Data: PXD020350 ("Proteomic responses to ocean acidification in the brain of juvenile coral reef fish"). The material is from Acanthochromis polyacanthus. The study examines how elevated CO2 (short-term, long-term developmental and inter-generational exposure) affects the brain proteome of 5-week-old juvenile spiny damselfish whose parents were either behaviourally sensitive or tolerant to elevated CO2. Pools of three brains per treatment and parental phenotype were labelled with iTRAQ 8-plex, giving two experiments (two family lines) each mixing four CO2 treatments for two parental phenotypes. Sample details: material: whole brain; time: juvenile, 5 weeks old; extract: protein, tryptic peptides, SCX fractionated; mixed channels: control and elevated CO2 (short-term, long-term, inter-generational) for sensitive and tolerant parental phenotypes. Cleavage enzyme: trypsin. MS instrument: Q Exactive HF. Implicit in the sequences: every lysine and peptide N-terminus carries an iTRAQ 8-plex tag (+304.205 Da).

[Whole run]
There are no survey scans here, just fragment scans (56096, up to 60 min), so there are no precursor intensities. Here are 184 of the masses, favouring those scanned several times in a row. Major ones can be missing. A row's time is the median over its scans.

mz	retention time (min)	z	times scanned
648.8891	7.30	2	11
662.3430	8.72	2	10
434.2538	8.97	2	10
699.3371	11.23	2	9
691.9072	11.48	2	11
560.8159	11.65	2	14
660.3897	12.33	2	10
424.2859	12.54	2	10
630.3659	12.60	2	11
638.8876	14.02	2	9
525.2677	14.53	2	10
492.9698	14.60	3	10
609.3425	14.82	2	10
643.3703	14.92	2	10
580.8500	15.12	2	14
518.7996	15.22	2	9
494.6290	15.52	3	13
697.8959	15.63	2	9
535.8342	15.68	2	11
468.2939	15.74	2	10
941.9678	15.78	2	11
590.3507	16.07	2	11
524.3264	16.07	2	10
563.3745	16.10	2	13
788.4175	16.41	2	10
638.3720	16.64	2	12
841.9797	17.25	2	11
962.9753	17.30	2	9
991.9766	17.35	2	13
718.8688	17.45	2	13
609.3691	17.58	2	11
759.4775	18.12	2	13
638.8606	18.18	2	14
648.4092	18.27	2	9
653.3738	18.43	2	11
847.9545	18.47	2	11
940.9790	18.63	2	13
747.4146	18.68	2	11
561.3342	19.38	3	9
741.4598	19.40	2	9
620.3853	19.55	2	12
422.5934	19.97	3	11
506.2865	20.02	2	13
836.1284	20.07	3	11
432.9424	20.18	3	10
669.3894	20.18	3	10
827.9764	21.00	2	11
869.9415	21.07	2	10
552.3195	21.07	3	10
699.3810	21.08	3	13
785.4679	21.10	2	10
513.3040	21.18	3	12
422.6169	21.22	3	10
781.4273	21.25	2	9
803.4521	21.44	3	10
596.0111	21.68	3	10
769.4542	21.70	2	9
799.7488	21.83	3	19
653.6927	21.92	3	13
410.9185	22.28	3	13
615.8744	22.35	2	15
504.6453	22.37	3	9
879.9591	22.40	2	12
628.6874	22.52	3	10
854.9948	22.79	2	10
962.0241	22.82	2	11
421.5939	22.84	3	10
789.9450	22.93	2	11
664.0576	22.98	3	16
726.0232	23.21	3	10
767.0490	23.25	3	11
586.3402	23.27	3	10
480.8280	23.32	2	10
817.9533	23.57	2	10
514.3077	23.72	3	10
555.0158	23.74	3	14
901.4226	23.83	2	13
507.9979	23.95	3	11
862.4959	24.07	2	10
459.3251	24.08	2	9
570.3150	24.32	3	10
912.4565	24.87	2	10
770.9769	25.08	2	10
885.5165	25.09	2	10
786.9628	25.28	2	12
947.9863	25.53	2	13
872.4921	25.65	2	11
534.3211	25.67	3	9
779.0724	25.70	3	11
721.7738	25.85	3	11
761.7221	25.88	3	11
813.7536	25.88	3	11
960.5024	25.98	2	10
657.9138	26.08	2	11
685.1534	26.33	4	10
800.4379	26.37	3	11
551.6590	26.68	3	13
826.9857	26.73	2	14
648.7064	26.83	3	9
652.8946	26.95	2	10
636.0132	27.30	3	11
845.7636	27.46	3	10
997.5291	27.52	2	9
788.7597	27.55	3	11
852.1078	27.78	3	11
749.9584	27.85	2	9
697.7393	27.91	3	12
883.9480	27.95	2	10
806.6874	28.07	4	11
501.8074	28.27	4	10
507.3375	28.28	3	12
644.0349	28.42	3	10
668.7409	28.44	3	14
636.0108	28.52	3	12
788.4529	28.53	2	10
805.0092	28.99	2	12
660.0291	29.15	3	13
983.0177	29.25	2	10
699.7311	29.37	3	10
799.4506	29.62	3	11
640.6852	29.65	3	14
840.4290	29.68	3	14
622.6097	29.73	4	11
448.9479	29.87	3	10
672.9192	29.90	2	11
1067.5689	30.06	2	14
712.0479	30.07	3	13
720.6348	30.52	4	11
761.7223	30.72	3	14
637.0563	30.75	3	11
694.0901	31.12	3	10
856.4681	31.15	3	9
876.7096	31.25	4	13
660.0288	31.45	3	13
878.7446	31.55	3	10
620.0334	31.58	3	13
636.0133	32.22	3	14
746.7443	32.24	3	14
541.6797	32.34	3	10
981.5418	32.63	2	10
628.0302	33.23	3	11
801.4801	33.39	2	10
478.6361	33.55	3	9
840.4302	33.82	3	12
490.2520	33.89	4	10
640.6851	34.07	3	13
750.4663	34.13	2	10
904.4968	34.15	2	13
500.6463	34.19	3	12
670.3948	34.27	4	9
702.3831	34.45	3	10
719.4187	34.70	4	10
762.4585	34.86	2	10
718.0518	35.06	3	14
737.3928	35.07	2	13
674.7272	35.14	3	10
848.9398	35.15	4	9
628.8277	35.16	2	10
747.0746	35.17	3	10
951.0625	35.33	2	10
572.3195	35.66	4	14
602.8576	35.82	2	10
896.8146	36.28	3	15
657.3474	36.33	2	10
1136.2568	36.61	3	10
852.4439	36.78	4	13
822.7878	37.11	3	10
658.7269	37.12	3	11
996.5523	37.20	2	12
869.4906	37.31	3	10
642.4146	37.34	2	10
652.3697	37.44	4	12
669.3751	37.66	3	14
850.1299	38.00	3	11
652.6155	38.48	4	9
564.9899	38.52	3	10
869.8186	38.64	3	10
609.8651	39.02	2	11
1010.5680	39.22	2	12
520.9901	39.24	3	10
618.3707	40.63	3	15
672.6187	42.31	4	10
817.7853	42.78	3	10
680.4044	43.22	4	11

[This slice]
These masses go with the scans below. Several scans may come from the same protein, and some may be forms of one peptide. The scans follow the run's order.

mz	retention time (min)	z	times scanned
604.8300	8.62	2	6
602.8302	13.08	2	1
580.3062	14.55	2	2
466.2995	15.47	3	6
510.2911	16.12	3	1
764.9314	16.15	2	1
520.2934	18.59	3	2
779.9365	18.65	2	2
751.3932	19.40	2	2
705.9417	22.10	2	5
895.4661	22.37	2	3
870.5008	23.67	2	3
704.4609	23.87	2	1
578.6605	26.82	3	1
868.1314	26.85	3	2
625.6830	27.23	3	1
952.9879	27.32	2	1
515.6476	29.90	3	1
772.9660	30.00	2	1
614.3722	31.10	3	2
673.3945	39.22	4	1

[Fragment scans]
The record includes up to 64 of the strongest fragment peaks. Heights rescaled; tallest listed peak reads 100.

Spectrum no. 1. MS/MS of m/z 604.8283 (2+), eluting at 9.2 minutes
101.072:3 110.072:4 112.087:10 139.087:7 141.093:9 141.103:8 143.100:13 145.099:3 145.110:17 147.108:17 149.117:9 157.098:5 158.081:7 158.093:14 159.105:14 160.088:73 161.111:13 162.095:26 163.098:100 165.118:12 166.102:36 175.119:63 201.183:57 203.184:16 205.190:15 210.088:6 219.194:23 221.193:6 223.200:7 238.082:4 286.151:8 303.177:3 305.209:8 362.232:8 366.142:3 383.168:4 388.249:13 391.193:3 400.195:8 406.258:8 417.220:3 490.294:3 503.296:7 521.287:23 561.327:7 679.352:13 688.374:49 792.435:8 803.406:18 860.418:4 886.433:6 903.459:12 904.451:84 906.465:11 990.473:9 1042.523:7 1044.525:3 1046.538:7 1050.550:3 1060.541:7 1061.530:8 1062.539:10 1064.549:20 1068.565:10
Peaks accounted for:
175.12  y1 +R
303.18  y2 +Q
417.22  y3 +N
688.37  y6 +SAL
803.41  y7 +D
406.26  b1 +T
521.29  b2 +D
679.35  b4 +SA
792.44  b5 +L
158.09  y1-NH3
286.15  y2-NH3
400.20  y3-NH3
101.07  Q immonium
112.09  R-NH3 immonium
Best hit: TDSALNQR
Conf.: 99%
Alternative assignments: nothing close
Source protein: Polypyrimidine tract binding protein 2b (A0A3Q1FKU3)

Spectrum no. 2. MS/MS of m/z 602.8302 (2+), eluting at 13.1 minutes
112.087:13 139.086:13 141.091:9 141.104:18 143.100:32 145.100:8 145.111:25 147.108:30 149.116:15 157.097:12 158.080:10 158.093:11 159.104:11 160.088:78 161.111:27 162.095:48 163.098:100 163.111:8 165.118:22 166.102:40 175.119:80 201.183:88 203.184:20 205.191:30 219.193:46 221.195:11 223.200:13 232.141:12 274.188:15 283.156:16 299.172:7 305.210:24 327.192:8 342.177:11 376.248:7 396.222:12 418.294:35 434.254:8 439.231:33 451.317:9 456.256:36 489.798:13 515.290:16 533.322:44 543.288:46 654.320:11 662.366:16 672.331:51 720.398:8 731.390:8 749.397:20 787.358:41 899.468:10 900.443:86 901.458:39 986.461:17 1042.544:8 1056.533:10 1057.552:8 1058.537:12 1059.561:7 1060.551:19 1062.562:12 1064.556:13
Peaks accounted for:
175.12  y1 +R
456.26  y4 +PPS
543.29  y5 +S
672.33  y6 +E
787.36  y7 +D
418.29  b1 +L
533.32  b2 +D
662.37  b3 +E
749.40  b4 +S
158.09  y1-NH3
342.18  y3-NH3
439.23  y4-NH3
654.32  y6-H2O
731.39  b4-H2O
112.09  R-NH3 immonium
305.21  cleaved tag
Best hit: LDESPPSR
Conf.: 90%
Alternative assignments: nothing close
Source protein: Polypyrimidine tract binding protein 2b (A0A3Q1FKU3)

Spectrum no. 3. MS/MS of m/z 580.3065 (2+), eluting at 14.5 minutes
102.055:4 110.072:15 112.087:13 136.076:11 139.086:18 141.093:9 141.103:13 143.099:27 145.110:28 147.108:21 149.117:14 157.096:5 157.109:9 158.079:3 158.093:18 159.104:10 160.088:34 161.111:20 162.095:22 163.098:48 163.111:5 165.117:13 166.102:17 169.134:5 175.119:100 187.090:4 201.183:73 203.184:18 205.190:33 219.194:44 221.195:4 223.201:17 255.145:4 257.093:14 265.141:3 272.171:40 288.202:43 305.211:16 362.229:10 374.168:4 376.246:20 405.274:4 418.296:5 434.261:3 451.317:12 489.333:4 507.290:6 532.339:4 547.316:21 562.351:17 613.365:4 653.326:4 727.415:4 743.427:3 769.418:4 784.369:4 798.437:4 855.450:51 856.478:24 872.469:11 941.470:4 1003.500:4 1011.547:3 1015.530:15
Peaks accounted for:
175.12  y1 +R
653.33  y5
784.37  y6 +M
376.25  b1 +A
507.29  b2 +M
769.42  b4 +YV
157.11  y1-H2O
158.09  y1-NH3
374.17  y3-NH3
102.06  E immonium
112.09  R-NH3 immonium
136.08  Y immonium
305.21  cleaved tag
Best hit: AMYVSER
Conf.: 90%
Alternative assignments: nothing close
Source protein: 10-formyltetrahydrofolate dehydrogenase (A0A3Q1FAN1)

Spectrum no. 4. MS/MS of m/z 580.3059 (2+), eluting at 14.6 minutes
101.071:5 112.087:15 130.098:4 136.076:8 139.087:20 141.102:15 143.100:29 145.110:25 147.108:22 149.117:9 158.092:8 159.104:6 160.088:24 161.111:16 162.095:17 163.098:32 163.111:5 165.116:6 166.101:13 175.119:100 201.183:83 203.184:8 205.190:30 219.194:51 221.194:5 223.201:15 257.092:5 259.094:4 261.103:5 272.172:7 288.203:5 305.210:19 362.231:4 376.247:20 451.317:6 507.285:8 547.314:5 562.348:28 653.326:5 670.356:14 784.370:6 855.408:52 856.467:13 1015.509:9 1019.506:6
The same precursor as scan 3 and at about the same time. Recurring here: scan 3's b1, b2, y1, y5 and y6.
Peaks accounted for:
175.12  y1 +R
653.33  y5
784.37  y6 +M
376.25  b1 +A
507.29  b2 +M
670.36  b3 +Y
856.47  b5 +VS
158.09  y1-NH3
112.09  R-NH3 immonium
136.08  Y immonium
Best hit: AMYVSER
Conf.: 95%
Alternative assignments: nothing close
Source protein: 10-formyltetrahydrofolate dehydrogenase (A0A3Q1FAN1)

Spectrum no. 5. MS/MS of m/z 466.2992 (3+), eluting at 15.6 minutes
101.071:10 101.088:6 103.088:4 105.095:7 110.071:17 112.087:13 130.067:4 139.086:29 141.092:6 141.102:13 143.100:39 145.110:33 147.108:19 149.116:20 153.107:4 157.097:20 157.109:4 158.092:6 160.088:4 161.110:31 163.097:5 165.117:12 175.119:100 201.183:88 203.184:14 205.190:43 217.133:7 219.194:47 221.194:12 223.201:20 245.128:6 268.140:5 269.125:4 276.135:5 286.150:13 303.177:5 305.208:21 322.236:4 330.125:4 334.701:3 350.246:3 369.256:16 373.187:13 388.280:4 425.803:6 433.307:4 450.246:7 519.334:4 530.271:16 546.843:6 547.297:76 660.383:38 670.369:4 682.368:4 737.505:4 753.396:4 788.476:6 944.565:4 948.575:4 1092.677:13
Peaks accounted for: nothing assigned
Best hit: unassigned

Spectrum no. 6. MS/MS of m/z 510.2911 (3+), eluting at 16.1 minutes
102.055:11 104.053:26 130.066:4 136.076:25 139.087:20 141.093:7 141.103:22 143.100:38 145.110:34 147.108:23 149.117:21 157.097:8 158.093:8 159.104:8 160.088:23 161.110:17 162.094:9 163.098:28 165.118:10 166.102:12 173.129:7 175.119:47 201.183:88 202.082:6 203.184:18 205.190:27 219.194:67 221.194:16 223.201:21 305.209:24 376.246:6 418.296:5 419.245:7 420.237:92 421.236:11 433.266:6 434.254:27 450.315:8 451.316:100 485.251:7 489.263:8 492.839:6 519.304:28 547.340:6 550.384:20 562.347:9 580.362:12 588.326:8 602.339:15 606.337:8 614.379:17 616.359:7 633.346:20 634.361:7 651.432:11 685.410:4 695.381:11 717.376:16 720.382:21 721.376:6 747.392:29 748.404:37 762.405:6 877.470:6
Peaks accounted for:
451.32  y1 +K
550.38  y2 +V
651.43  y3 +T
420.24  b1 +D
519.30  b2 +V
633.35  b3 +N
747.39  b4 +N
104.05  M immonium
305.21  cleaved tag
Best hit: DVNNMTVK
Conf.: 99%
Alternative assignments: nothing close
Source protein: 10-formyltetrahydrofolate dehydrogenase (A0A3Q1FAN1)

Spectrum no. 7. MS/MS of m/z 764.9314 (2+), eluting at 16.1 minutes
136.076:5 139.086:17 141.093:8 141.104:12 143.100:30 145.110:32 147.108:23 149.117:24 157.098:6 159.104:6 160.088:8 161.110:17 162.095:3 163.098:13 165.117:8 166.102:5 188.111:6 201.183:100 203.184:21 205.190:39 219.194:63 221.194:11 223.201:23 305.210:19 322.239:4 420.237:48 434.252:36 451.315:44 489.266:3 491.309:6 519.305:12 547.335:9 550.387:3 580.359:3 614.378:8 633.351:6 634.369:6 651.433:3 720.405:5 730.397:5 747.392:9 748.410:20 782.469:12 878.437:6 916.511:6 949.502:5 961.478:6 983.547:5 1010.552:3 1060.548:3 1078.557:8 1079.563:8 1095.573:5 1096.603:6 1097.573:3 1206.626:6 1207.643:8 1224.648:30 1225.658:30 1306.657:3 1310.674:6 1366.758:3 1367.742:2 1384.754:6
The same neutral mass as scan 6, in a different charge state and at about the same time. Recurring here: that scan's b1, b2, b3, b4, y1, y2 and y3.
Peaks accounted for:
451.32  y1 +K
550.39  y2 +V
651.43  y3 +T
782.47  y4 +M
1010.55  y6 +NN
420.24  b1 +D
519.31  b2 +V
633.35  b3 +N
747.39  b4 +N
878.44  b5 +M
1078.56  b7 +TV
961.48  b6-H2O
1060.55  b7-H2O
491.31  a2
305.21  cleaved tag
Best hit: DVNNMTVK
Conf.: 99%
Alternative assignments: nothing close
Source protein: 10-formyltetrahydrofolate dehydrogenase (A0A3Q1FAN1)
Probably co-isolated: EISNPAYK, 2+, precursor 765.44. Ions: b2 547.34, y2 614.38, b3 634.37, b4 748.41, y6 983.55, b7 1079.56

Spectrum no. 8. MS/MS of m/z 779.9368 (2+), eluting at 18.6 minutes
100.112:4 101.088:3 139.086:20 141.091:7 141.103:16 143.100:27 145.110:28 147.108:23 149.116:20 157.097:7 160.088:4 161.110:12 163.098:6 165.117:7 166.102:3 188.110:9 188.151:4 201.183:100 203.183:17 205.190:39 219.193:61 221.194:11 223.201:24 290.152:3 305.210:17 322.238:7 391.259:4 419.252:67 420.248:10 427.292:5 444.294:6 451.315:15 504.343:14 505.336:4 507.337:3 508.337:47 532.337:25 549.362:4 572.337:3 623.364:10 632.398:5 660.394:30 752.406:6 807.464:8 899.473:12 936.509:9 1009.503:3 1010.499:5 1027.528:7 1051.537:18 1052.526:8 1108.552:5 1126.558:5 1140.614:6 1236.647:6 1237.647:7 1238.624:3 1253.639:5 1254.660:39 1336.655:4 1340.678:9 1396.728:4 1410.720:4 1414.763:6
Peaks accounted for:
451.32  y1 +K
508.34  y2 +G
623.36  y3 +D
752.41  y4 +E
899.47  y5 +F
1027.53  y6 +Q
1140.61  y7 +L
419.25  b1 +N
532.34  b2 +L
660.39  b3 +Q
807.46  b4 +F
936.51  b5 +E
1051.54  b6 +D
1108.55  b7 +G
1010.50  y6-NH3
391.26  a1
504.34  a2
632.40  a3
305.21  cleaved tag
Best hit: NLQFEDGK
Conf.: 99%
Alternative assignments: nothing close
Source protein: 10-formyltetrahydrofolate dehydrogenase (A0A3Q1FAN1)

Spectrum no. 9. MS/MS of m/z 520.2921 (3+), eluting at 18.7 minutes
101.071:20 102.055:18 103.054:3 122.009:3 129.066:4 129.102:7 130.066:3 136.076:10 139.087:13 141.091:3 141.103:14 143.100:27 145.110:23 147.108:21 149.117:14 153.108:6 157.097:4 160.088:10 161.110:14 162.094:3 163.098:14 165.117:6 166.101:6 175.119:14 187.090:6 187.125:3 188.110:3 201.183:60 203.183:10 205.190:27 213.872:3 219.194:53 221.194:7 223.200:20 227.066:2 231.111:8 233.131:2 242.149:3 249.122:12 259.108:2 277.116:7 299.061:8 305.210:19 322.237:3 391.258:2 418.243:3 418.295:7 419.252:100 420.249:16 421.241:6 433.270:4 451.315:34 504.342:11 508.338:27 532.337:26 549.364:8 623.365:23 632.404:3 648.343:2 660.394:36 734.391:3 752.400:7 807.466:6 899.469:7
The same neutral mass as scan 8, in a different charge state and at about the same time. Shared peaks include scan 8's b2, b3, b4, y1, y2, y3, y4 and y5.
Peaks accounted for:
451.32  y1 +K
508.34  y2 +G
623.37  y3 +D
752.40  y4 +E
899.47  y5 +F
419.25  b1 +N
532.34  b2 +L
660.39  b3 +Q
807.47  b4 +F
734.39  y4-H2O
391.26  a1
504.34  a2
632.40  a3
101.07  Q immonium
102.06  E immonium
305.21  cleaved tag
Best hit: NLQFEDGK
Conf.: 99%
Alternative assignments: nothing close
Source protein: 10-formyltetrahydrofolate dehydrogenase (A0A3Q1FAN1)

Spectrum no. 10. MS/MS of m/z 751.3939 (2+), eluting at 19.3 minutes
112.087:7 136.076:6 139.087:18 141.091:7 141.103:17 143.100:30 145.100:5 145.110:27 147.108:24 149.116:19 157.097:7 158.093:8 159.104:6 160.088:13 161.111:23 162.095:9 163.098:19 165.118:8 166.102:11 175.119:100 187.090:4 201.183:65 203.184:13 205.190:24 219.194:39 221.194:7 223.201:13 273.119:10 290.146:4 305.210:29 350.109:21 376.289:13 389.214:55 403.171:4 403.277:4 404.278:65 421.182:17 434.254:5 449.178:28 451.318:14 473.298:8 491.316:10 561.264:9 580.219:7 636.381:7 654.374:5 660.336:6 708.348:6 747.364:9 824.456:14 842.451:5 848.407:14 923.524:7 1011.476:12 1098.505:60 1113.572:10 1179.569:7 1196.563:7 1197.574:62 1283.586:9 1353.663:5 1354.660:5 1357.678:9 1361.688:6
Peaks accounted for:
175.12  y1 +R
290.15  y2 +D
389.21  y3 +V
561.26  y5 +GD
660.34  y6 +V
747.36  y7 +S
848.41  y8 +T
1011.48  y9 +Y
1098.51  y10 +S
404.28  b1 +V
491.32  b2 +S
654.37  b3 +Y
842.45  b5 +TS
1113.57  b8 +VGD
158.09  y1-NH3
273.12  y2-NH3
473.30  b2-H2O
824.46  b5-H2O
923.52  b6-H2O
376.29  a1
112.09  R-NH3 immonium
136.08  Y immonium
305.21  cleaved tag
Best hit: VSYTSVGDVDR
Conf.: 99%
Alternative assignments: nothing close
Source protein: 10-formyltetrahydrofolate dehydrogenase (A0A3Q1FAN1)

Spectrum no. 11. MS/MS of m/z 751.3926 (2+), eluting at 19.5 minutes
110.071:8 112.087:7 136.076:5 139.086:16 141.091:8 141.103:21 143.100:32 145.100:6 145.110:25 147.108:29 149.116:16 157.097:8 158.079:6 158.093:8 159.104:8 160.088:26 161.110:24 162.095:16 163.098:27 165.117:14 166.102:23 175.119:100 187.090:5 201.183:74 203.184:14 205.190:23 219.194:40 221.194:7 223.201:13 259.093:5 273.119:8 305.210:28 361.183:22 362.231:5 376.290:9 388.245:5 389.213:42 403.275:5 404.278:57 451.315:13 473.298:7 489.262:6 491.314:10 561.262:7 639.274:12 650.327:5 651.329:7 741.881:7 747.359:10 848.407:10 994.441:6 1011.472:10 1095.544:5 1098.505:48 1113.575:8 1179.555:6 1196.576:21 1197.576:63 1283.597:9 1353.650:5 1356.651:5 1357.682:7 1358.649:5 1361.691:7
Same precursor as scan 10 and at about the same time. The peaks in common include that scan's b8, y1, y3, y5, y7, y8, y9 and y10.
Peaks accounted for:
175.12  y1 +R
389.21  y3 +VD
561.26  y5 +GD
747.36  y7 +SV
848.41  y8 +T
1011.47  y9 +Y
1098.51  y10 +S
404.28  b1 +V
491.31  b2 +S
1113.58  b8
158.09  y1-NH3
273.12  y2-NH3
994.44  y9-NH3
473.30  b2-H2O
376.29  a1
112.09  R-NH3 immonium
136.08  Y immonium
305.21  cleaved tag
Best hit: VSYTSVGDVDR
Conf.: 99%
Alternative assignments: nothing close
Source protein: 10-formyltetrahydrofolate dehydrogenase (A0A3Q1FAN1)

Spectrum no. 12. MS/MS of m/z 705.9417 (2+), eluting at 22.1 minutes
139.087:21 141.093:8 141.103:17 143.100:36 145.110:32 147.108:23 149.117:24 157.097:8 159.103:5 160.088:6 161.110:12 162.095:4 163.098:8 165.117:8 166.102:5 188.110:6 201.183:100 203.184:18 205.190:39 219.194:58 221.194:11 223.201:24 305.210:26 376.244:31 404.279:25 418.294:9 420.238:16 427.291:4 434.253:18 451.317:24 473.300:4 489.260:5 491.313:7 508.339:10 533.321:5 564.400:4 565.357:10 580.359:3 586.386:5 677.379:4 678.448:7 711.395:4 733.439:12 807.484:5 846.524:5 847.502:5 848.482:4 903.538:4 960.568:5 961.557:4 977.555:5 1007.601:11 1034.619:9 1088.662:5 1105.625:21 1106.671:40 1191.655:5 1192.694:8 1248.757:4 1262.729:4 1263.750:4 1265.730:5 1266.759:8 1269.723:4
Peaks accounted for:
451.32  y1 +K
508.34  y2 +G
565.36  y3 +G
678.45  y4 +L
807.48  y5 +E
1007.60  y7 +SL
404.28  b1 +V
491.31  b2 +S
733.44  b4 +LE
846.52  b5 +L
903.54  b6 +G
960.57  b7 +G
473.30  b2-H2O
586.39  b3-H2O
305.21  cleaved tag
Best hit: VSLELGGK
Conf.: 99%
Alternative assignments: nothing close
Source protein: 10-formyltetrahydrofolate dehydrogenase (A0A3Q1FAN1)

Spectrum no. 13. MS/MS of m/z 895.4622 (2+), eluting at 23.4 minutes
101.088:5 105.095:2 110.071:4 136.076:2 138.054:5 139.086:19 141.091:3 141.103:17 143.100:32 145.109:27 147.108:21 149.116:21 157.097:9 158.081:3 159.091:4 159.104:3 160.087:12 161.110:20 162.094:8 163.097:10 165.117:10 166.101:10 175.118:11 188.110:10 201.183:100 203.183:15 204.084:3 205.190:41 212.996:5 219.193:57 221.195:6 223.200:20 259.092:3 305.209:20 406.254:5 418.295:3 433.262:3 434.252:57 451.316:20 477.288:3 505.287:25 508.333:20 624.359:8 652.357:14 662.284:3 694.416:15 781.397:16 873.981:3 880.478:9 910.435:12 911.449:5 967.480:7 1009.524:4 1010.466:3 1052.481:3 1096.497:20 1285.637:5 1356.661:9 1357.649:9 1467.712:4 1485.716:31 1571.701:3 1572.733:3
Peaks accounted for:
451.32  y1 +K
508.33  y2 +G
694.42  y3 +W
880.48  y5 +GE
1009.52  y6 +E
1285.64  y8 +FE
1356.66  y9 +A
434.25  b1 +E
505.29  b2 +A
652.36  b3 +F
781.40  b4 +E
910.44  b5 +E
967.48  b6 +G
1096.50  b7 +E
406.25  a1
477.29  a2
624.36  a3
159.09  W immonium
305.21  cleaved tag
Best hit: EAFEEGEWGK
Conf.: 99%
Alternative assignments: nothing close
Source protein: a variant or close relative of 10-formyltetrahydrofolate dehydrogenase (A0A3Q1FAN1)

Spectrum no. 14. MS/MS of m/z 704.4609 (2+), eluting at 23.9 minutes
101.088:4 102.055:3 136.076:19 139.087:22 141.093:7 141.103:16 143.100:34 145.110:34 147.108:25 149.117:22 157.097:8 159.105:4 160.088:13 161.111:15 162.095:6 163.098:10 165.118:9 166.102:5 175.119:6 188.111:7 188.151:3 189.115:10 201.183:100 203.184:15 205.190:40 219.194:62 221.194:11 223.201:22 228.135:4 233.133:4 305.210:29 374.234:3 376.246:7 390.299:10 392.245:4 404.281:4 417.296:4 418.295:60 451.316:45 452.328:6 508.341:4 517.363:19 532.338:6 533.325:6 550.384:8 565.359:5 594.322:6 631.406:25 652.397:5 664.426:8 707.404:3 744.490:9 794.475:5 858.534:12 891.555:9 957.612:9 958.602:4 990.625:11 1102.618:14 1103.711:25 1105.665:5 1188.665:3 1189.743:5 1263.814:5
Peaks accounted for:
451.32  y1 +K
550.38  y2 +V
664.43  y3 +N
891.56  y5 +NL
990.63  y6 +V
418.30  b1 +L
517.36  b2 +V
631.41  b3 +N
744.49  b4 +L
858.53  b5 +N
390.30  a1
305.21  cleaved tag
Best hit: LVNLNVK
Conf.: 99%
Alternative assignments: nothing close
Source protein: Polypyrimidine tract binding protein 2b (A0A3Q1FKU3)

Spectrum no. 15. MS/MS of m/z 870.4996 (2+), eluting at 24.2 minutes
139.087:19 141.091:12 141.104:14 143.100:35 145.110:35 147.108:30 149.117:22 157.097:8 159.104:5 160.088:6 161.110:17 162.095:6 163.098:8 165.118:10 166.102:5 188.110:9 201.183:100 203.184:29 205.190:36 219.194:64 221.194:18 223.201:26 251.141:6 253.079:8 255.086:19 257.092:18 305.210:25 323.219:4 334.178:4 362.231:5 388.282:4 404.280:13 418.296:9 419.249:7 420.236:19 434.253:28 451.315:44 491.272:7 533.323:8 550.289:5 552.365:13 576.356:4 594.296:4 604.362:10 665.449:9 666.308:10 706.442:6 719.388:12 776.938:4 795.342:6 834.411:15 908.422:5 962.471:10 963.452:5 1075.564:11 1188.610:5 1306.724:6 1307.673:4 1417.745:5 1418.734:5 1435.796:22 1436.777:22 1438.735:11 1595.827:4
Peaks accounted for:
451.32  y1 +K
552.37  y2 +T
665.45  y3 +L
434.25  b1 +E
491.27  b2 +G
604.36  b3 +L
719.39  b4 +D
834.41  b5 +D
962.47  b6 +Q
1075.56  b7 +L
576.36  a3
305.21  cleaved tag
Best hit: EGLDDQLLTK
Conf.: 99%
Alternative assignments: nothing close
Source protein: Polypyrimidine tract binding protein 2b (A0A3Q1FKU3)

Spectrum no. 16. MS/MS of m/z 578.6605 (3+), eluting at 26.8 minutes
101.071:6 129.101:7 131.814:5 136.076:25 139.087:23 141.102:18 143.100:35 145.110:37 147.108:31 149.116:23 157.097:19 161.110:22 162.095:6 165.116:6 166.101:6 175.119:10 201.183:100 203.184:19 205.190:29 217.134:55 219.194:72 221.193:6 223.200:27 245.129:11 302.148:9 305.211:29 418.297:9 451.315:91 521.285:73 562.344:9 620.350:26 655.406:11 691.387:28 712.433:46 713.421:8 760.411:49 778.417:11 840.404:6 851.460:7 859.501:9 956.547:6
Peaks accounted for:
451.32  y1 +K
655.41  y3 +GF
712.43  y4 +G
859.50  y5 +F
956.55  y6 +P
521.29  b2 +TD
620.35  b3 +V
691.39  b4 +A
778.42  b5 +S
760.41  b5-H2O
302.15  internal PFG
305.21  cleaved tag
Best hit: TDVASPFGGFK
Conf.: 99%
Alternative assignments: nothing close
Source protein: 10-formyltetrahydrofolate dehydrogenase (A0A3Q1FAN1)

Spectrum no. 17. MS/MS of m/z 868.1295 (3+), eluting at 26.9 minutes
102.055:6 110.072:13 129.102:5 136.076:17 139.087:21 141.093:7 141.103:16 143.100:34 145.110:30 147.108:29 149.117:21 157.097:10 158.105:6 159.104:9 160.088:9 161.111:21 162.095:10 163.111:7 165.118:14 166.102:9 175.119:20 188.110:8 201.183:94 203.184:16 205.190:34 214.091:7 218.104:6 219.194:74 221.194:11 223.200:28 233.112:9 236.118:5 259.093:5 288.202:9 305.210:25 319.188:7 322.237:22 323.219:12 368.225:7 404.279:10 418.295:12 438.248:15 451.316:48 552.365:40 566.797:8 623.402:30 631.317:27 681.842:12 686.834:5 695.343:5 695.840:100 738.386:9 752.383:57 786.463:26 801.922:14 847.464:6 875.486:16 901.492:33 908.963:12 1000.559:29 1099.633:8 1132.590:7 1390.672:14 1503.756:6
Peaks accounted for:
451.32  y1 +K
552.37  y2 +T
623.40  y3 +A
786.46  y4 +Y
901.49  y5 +D
1000.56  y6 +V
1099.63  y7 +V
418.30  b1 +L
875.49  b5
438.25  b5^2
1132.59  b7 +QE
566.80  b7^2
631.32  b8^2 +E
1390.67  b9 +E
695.84  b9^2
1503.76  b10 +L
752.38  b10^2
801.92  b11^2 +V
908.96  b13^2 +VD
686.83  b9-H2O^2
259.09  internal EE
102.06  E immonium
136.08  Y immonium
305.21  cleaved tag
Best hit: LRGEDQEEELVVDYATK
Conf.: 99%
Alternative assignments: nothing close
Source protein: 10-formyltetrahydrofolate dehydrogenase (A0A3Q1FAN1)

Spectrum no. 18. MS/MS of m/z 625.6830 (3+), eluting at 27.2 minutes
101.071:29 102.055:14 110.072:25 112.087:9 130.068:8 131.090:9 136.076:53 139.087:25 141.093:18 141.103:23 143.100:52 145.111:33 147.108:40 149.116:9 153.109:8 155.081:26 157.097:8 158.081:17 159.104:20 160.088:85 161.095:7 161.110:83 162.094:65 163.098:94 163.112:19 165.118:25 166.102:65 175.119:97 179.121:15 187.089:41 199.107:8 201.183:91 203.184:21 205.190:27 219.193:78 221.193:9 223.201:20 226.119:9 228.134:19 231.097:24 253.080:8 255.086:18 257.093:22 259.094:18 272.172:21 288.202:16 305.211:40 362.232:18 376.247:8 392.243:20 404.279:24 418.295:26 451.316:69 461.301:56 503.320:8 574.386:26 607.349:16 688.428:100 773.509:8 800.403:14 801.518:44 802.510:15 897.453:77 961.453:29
Peaks accounted for:
175.12  y1 +R
961.45  y10
362.23  b1 +G
461.30  b2 +V
574.39  b3 +I
688.43  b4 +N
801.52  b5 +I
800.40  y9-CH4SO
897.45  y10-CH4SO
101.07  Q immonium
112.09  R-NH3 immonium
305.21  cleaved tag
Best hit: GVINILPGSGGM(ox)VGQR
Conf.: 90%
Alternative assignments: nothing close
Source protein: 10-formyltetrahydrofolate dehydrogenase (A0A3Q1FAN1)

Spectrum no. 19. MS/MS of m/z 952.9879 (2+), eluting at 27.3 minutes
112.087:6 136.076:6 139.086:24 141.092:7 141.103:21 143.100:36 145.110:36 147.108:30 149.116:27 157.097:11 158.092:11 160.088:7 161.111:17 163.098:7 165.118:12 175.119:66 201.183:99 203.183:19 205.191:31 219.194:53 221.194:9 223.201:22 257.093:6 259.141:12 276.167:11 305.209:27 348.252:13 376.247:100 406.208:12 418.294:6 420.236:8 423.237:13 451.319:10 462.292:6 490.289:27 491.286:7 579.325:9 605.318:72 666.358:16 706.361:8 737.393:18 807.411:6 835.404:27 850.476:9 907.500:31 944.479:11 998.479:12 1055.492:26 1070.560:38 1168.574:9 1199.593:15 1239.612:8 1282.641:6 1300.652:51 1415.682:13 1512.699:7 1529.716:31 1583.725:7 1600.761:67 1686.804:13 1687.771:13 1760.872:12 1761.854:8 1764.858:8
Peaks accounted for:
175.12  y1 +R
276.17  y2 +T
423.24  y3 +F
579.33  y5 +GV
666.36  y6 +S
737.39  y7 +A
850.48  y8 +L
907.50  y9 +G
1070.56  y10 +Y
1199.59  y11 +E
1300.65  y12 +T
1415.68  y13 +D
1529.72  y14 +N
376.25  b1 +A
490.29  b2 +N
605.32  b3 +D
706.36  b4 +T
835.40  b5 +E
998.48  b6 +Y
1055.49  b7 +G
1168.57  b8 +L
1239.61  b9 +A
158.09  y1-NH3
259.14  y2-NH3
406.21  y3-NH3
1282.64  y12-H2O
1512.70  y14-NH3
348.25  a1
462.29  a2
807.41  a5
944.48  prec-NH3^2
157.10  internal GV
112.09  R-NH3 immonium
136.08  Y immonium
305.21  cleaved tag
Best hit: ANDTEYGLASGVFTR
Conf.: 99%
Alternative assignments: nothing close
Source protein: 10-formyltetrahydrofolate dehydrogenase (A0A3Q1FAN1)

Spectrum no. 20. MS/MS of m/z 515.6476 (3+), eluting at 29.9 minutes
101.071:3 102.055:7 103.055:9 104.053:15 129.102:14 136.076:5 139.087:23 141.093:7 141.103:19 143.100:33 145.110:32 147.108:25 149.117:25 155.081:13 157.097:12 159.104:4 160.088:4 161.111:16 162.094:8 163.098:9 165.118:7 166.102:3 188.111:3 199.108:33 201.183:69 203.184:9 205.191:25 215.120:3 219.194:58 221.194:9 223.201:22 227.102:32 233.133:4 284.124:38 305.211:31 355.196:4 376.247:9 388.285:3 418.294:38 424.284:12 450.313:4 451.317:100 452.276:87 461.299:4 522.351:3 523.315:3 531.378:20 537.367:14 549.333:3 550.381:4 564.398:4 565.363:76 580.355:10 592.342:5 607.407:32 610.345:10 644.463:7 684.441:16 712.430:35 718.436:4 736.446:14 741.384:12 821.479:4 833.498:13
Peaks accounted for:
451.32  y1 +K
550.38  y2 +V
607.41  y3 +G
736.45  y4 +E
833.50  y5 +P
452.28  b1 +F
565.36  b2 +L
712.43  b3 +F
718.44  y4-H2O
424.28  a1
537.37  a2
684.44  a3
284.12  internal PEG
102.06  E immonium
305.21  cleaved tag
Best hit: FLFPEGVK
Conf.: 99%
Alternative assignments: nothing close
Source protein: a variant or close relative of 10-formyltetrahydrofolate dehydrogenase (A0A3Q1FAN1)

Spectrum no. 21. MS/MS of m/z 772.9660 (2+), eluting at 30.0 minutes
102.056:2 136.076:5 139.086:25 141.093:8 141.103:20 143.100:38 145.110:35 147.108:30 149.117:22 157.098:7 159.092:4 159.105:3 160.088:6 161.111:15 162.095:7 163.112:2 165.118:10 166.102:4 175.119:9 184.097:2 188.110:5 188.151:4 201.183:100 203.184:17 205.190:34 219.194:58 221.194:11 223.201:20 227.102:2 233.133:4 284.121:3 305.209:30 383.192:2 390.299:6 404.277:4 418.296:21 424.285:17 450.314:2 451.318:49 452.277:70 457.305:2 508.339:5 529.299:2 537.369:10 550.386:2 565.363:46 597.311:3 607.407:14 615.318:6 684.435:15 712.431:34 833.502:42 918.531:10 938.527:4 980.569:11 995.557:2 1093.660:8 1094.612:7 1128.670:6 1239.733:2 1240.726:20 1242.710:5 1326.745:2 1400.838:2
The same neutral mass as scan 20, at another charge and at about the same time. Shared peaks include that scan's b1, b2, b3, y1, y2, y3 and y5.
Peaks accounted for:
451.32  y1 +K
550.39  y2 +V
607.41  y3 +G
833.50  y5 +PE
980.57  y6 +F
1093.66  y7 +L
452.28  b1 +F
565.36  b2 +L
712.43  b3 +F
938.53  b5 +PE
995.56  b6 +G
1094.61  b7 +V
424.29  a1
537.37  a2
684.44  a3
383.19  internal PEGV
102.06  E immonium
305.21  cleaved tag
Best hit: FLFPEGVK
Conf.: 99%
Alternative assignments: nothing close
Source protein: a variant or close relative of 10-formyltetrahydrofolate dehydrogenase (A0A3Q1FAN1)

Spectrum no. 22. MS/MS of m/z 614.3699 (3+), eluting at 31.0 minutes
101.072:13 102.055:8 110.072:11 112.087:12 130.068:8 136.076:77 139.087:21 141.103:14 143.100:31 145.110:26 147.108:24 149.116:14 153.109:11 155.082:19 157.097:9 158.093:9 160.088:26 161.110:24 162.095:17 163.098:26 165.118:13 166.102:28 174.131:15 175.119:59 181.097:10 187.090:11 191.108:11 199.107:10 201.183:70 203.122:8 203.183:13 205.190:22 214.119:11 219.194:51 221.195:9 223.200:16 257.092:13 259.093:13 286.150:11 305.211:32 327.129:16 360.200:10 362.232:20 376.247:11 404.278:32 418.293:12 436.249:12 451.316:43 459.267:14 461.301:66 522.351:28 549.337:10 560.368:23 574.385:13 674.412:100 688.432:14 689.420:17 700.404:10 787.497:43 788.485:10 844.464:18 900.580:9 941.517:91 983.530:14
Peaks accounted for:
175.12  y1 +R
360.20  y3 +GQ
459.27  y4 +V
700.40  y7 +GAL
844.46  y9 +GS
941.52  y10 +P
362.23  b1 +G
461.30  b2 +V
560.37  b3 +V
674.41  b4 +N
787.50  b5 +I
900.58  b6 +L
158.09  y1-NH3
286.15  y2-NH3
101.07  Q immonium
112.09  R-NH3 immonium
305.21  cleaved tag
Best hit: GVVNILPGSGALVGQR
Conf.: 99%
Alternative assignments: nothing close
Source protein: a variant or close relative of 10-formyltetrahydrofolate dehydrogenase (A0A3Q1FAN1)

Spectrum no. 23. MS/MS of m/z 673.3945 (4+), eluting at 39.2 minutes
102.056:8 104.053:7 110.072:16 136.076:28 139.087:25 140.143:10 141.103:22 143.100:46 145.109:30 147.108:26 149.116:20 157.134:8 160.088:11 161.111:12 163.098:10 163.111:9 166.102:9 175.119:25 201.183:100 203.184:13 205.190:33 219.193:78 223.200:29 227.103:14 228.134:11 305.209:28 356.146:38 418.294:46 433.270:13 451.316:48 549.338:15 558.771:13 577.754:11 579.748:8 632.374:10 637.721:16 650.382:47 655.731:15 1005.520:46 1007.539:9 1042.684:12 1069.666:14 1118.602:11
Peaks accounted for:
451.32  y1 +K
1069.67  y4 +ADK
418.29  b1 +L
549.34  b2 +M
650.38  b3 +T
1005.52  b6 +PEE
1118.60  b7 +I
632.37  b3-H2O
356.15  internal PEE
102.06  E immonium
104.05  M immonium
136.08  Y immonium
305.21  cleaved tag
Best hit: LMTPEEIVQYIADKK
Conf.: 99%
Alternative assignments: nothing close
Source protein: Acyl carrier protein (NDUFAB1, A0A3Q1EQR3)

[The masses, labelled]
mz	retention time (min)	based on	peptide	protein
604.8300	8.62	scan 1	TDSALNQR	Polypyrimidine tract binding protein 2b (A0A3Q1FKU3)
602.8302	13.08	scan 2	LDESPPSR	Polypyrimidine tract binding protein 2b (A0A3Q1FKU3)
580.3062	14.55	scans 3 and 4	AMYVSER	10-formyltetrahydrofolate dehydrogenase (A0A3Q1FAN1)
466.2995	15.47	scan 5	not assigned	-
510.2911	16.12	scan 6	DVNNMTVK	10-formyltetrahydrofolate dehydrogenase (A0A3Q1FAN1)
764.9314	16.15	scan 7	DVNNMTVK	10-formyltetrahydrofolate dehydrogenase (A0A3Q1FAN1)
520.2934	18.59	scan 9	NLQFEDGK	10-formyltetrahydrofolate dehydrogenase (A0A3Q1FAN1)
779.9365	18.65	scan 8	NLQFEDGK	10-formyltetrahydrofolate dehydrogenase (A0A3Q1FAN1)
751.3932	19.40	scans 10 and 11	VSYTSVGDVDR	10-formyltetrahydrofolate dehydrogenase (A0A3Q1FAN1)
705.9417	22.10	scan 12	VSLELGGK	10-formyltetrahydrofolate dehydrogenase (A0A3Q1FAN1)
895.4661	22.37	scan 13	EAFEEGEWGK	a variant or close relative of 10-formyltetrahydrofolate dehydrogenase (A0A3Q1FAN1)
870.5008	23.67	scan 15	EGLDDQLLTK	Polypyrimidine tract binding protein 2b (A0A3Q1FKU3)
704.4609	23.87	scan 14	LVNLNVK	Polypyrimidine tract binding protein 2b (A0A3Q1FKU3)
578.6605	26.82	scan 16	TDVASPFGGFK	10-formyltetrahydrofolate dehydrogenase (A0A3Q1FAN1)
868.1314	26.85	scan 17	LRGEDQEEELVVDYATK	10-formyltetrahydrofolate dehydrogenase (A0A3Q1FAN1)
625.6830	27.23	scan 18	GVINILPGSGGM(ox)VGQR	10-formyltetrahydrofolate dehydrogenase (A0A3Q1FAN1)
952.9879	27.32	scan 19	ANDTEYGLASGVFTR	10-formyltetrahydrofolate dehydrogenase (A0A3Q1FAN1)
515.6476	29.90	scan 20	FLFPEGVK	a variant or close relative of 10-formyltetrahydrofolate dehydrogenase (A0A3Q1FAN1)
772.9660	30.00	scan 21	FLFPEGVK	a variant or close relative of 10-formyltetrahydrofolate dehydrogenase (A0A3Q1FAN1)
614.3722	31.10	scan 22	GVVNILPGSGALVGQR	a variant or close relative of 10-formyltetrahydrofolate dehydrogenase (A0A3Q1FAN1)
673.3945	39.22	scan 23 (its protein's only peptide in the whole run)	LMTPEEIVQYIADKK	NDUFAB1 (rests on one peptide)

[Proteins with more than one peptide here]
- Scans 1, 2, 14 and 15: 4 peptides of Polypyrimidine tract binding protein 2b (A0A3Q1FKU3). These scans cover residues 43-50, 129-136, 246-252 and 417-426 of its 528 residues.
- Scans 3, 4, 6, 7, 8, 9, 10, 11, 12, 13, 16, 17, 18, 19, 20, 21 and 22: 12 peptides of 10-formyltetrahydrofolate dehydrogenase (A0A3Q1FAN1) or of its close relatives.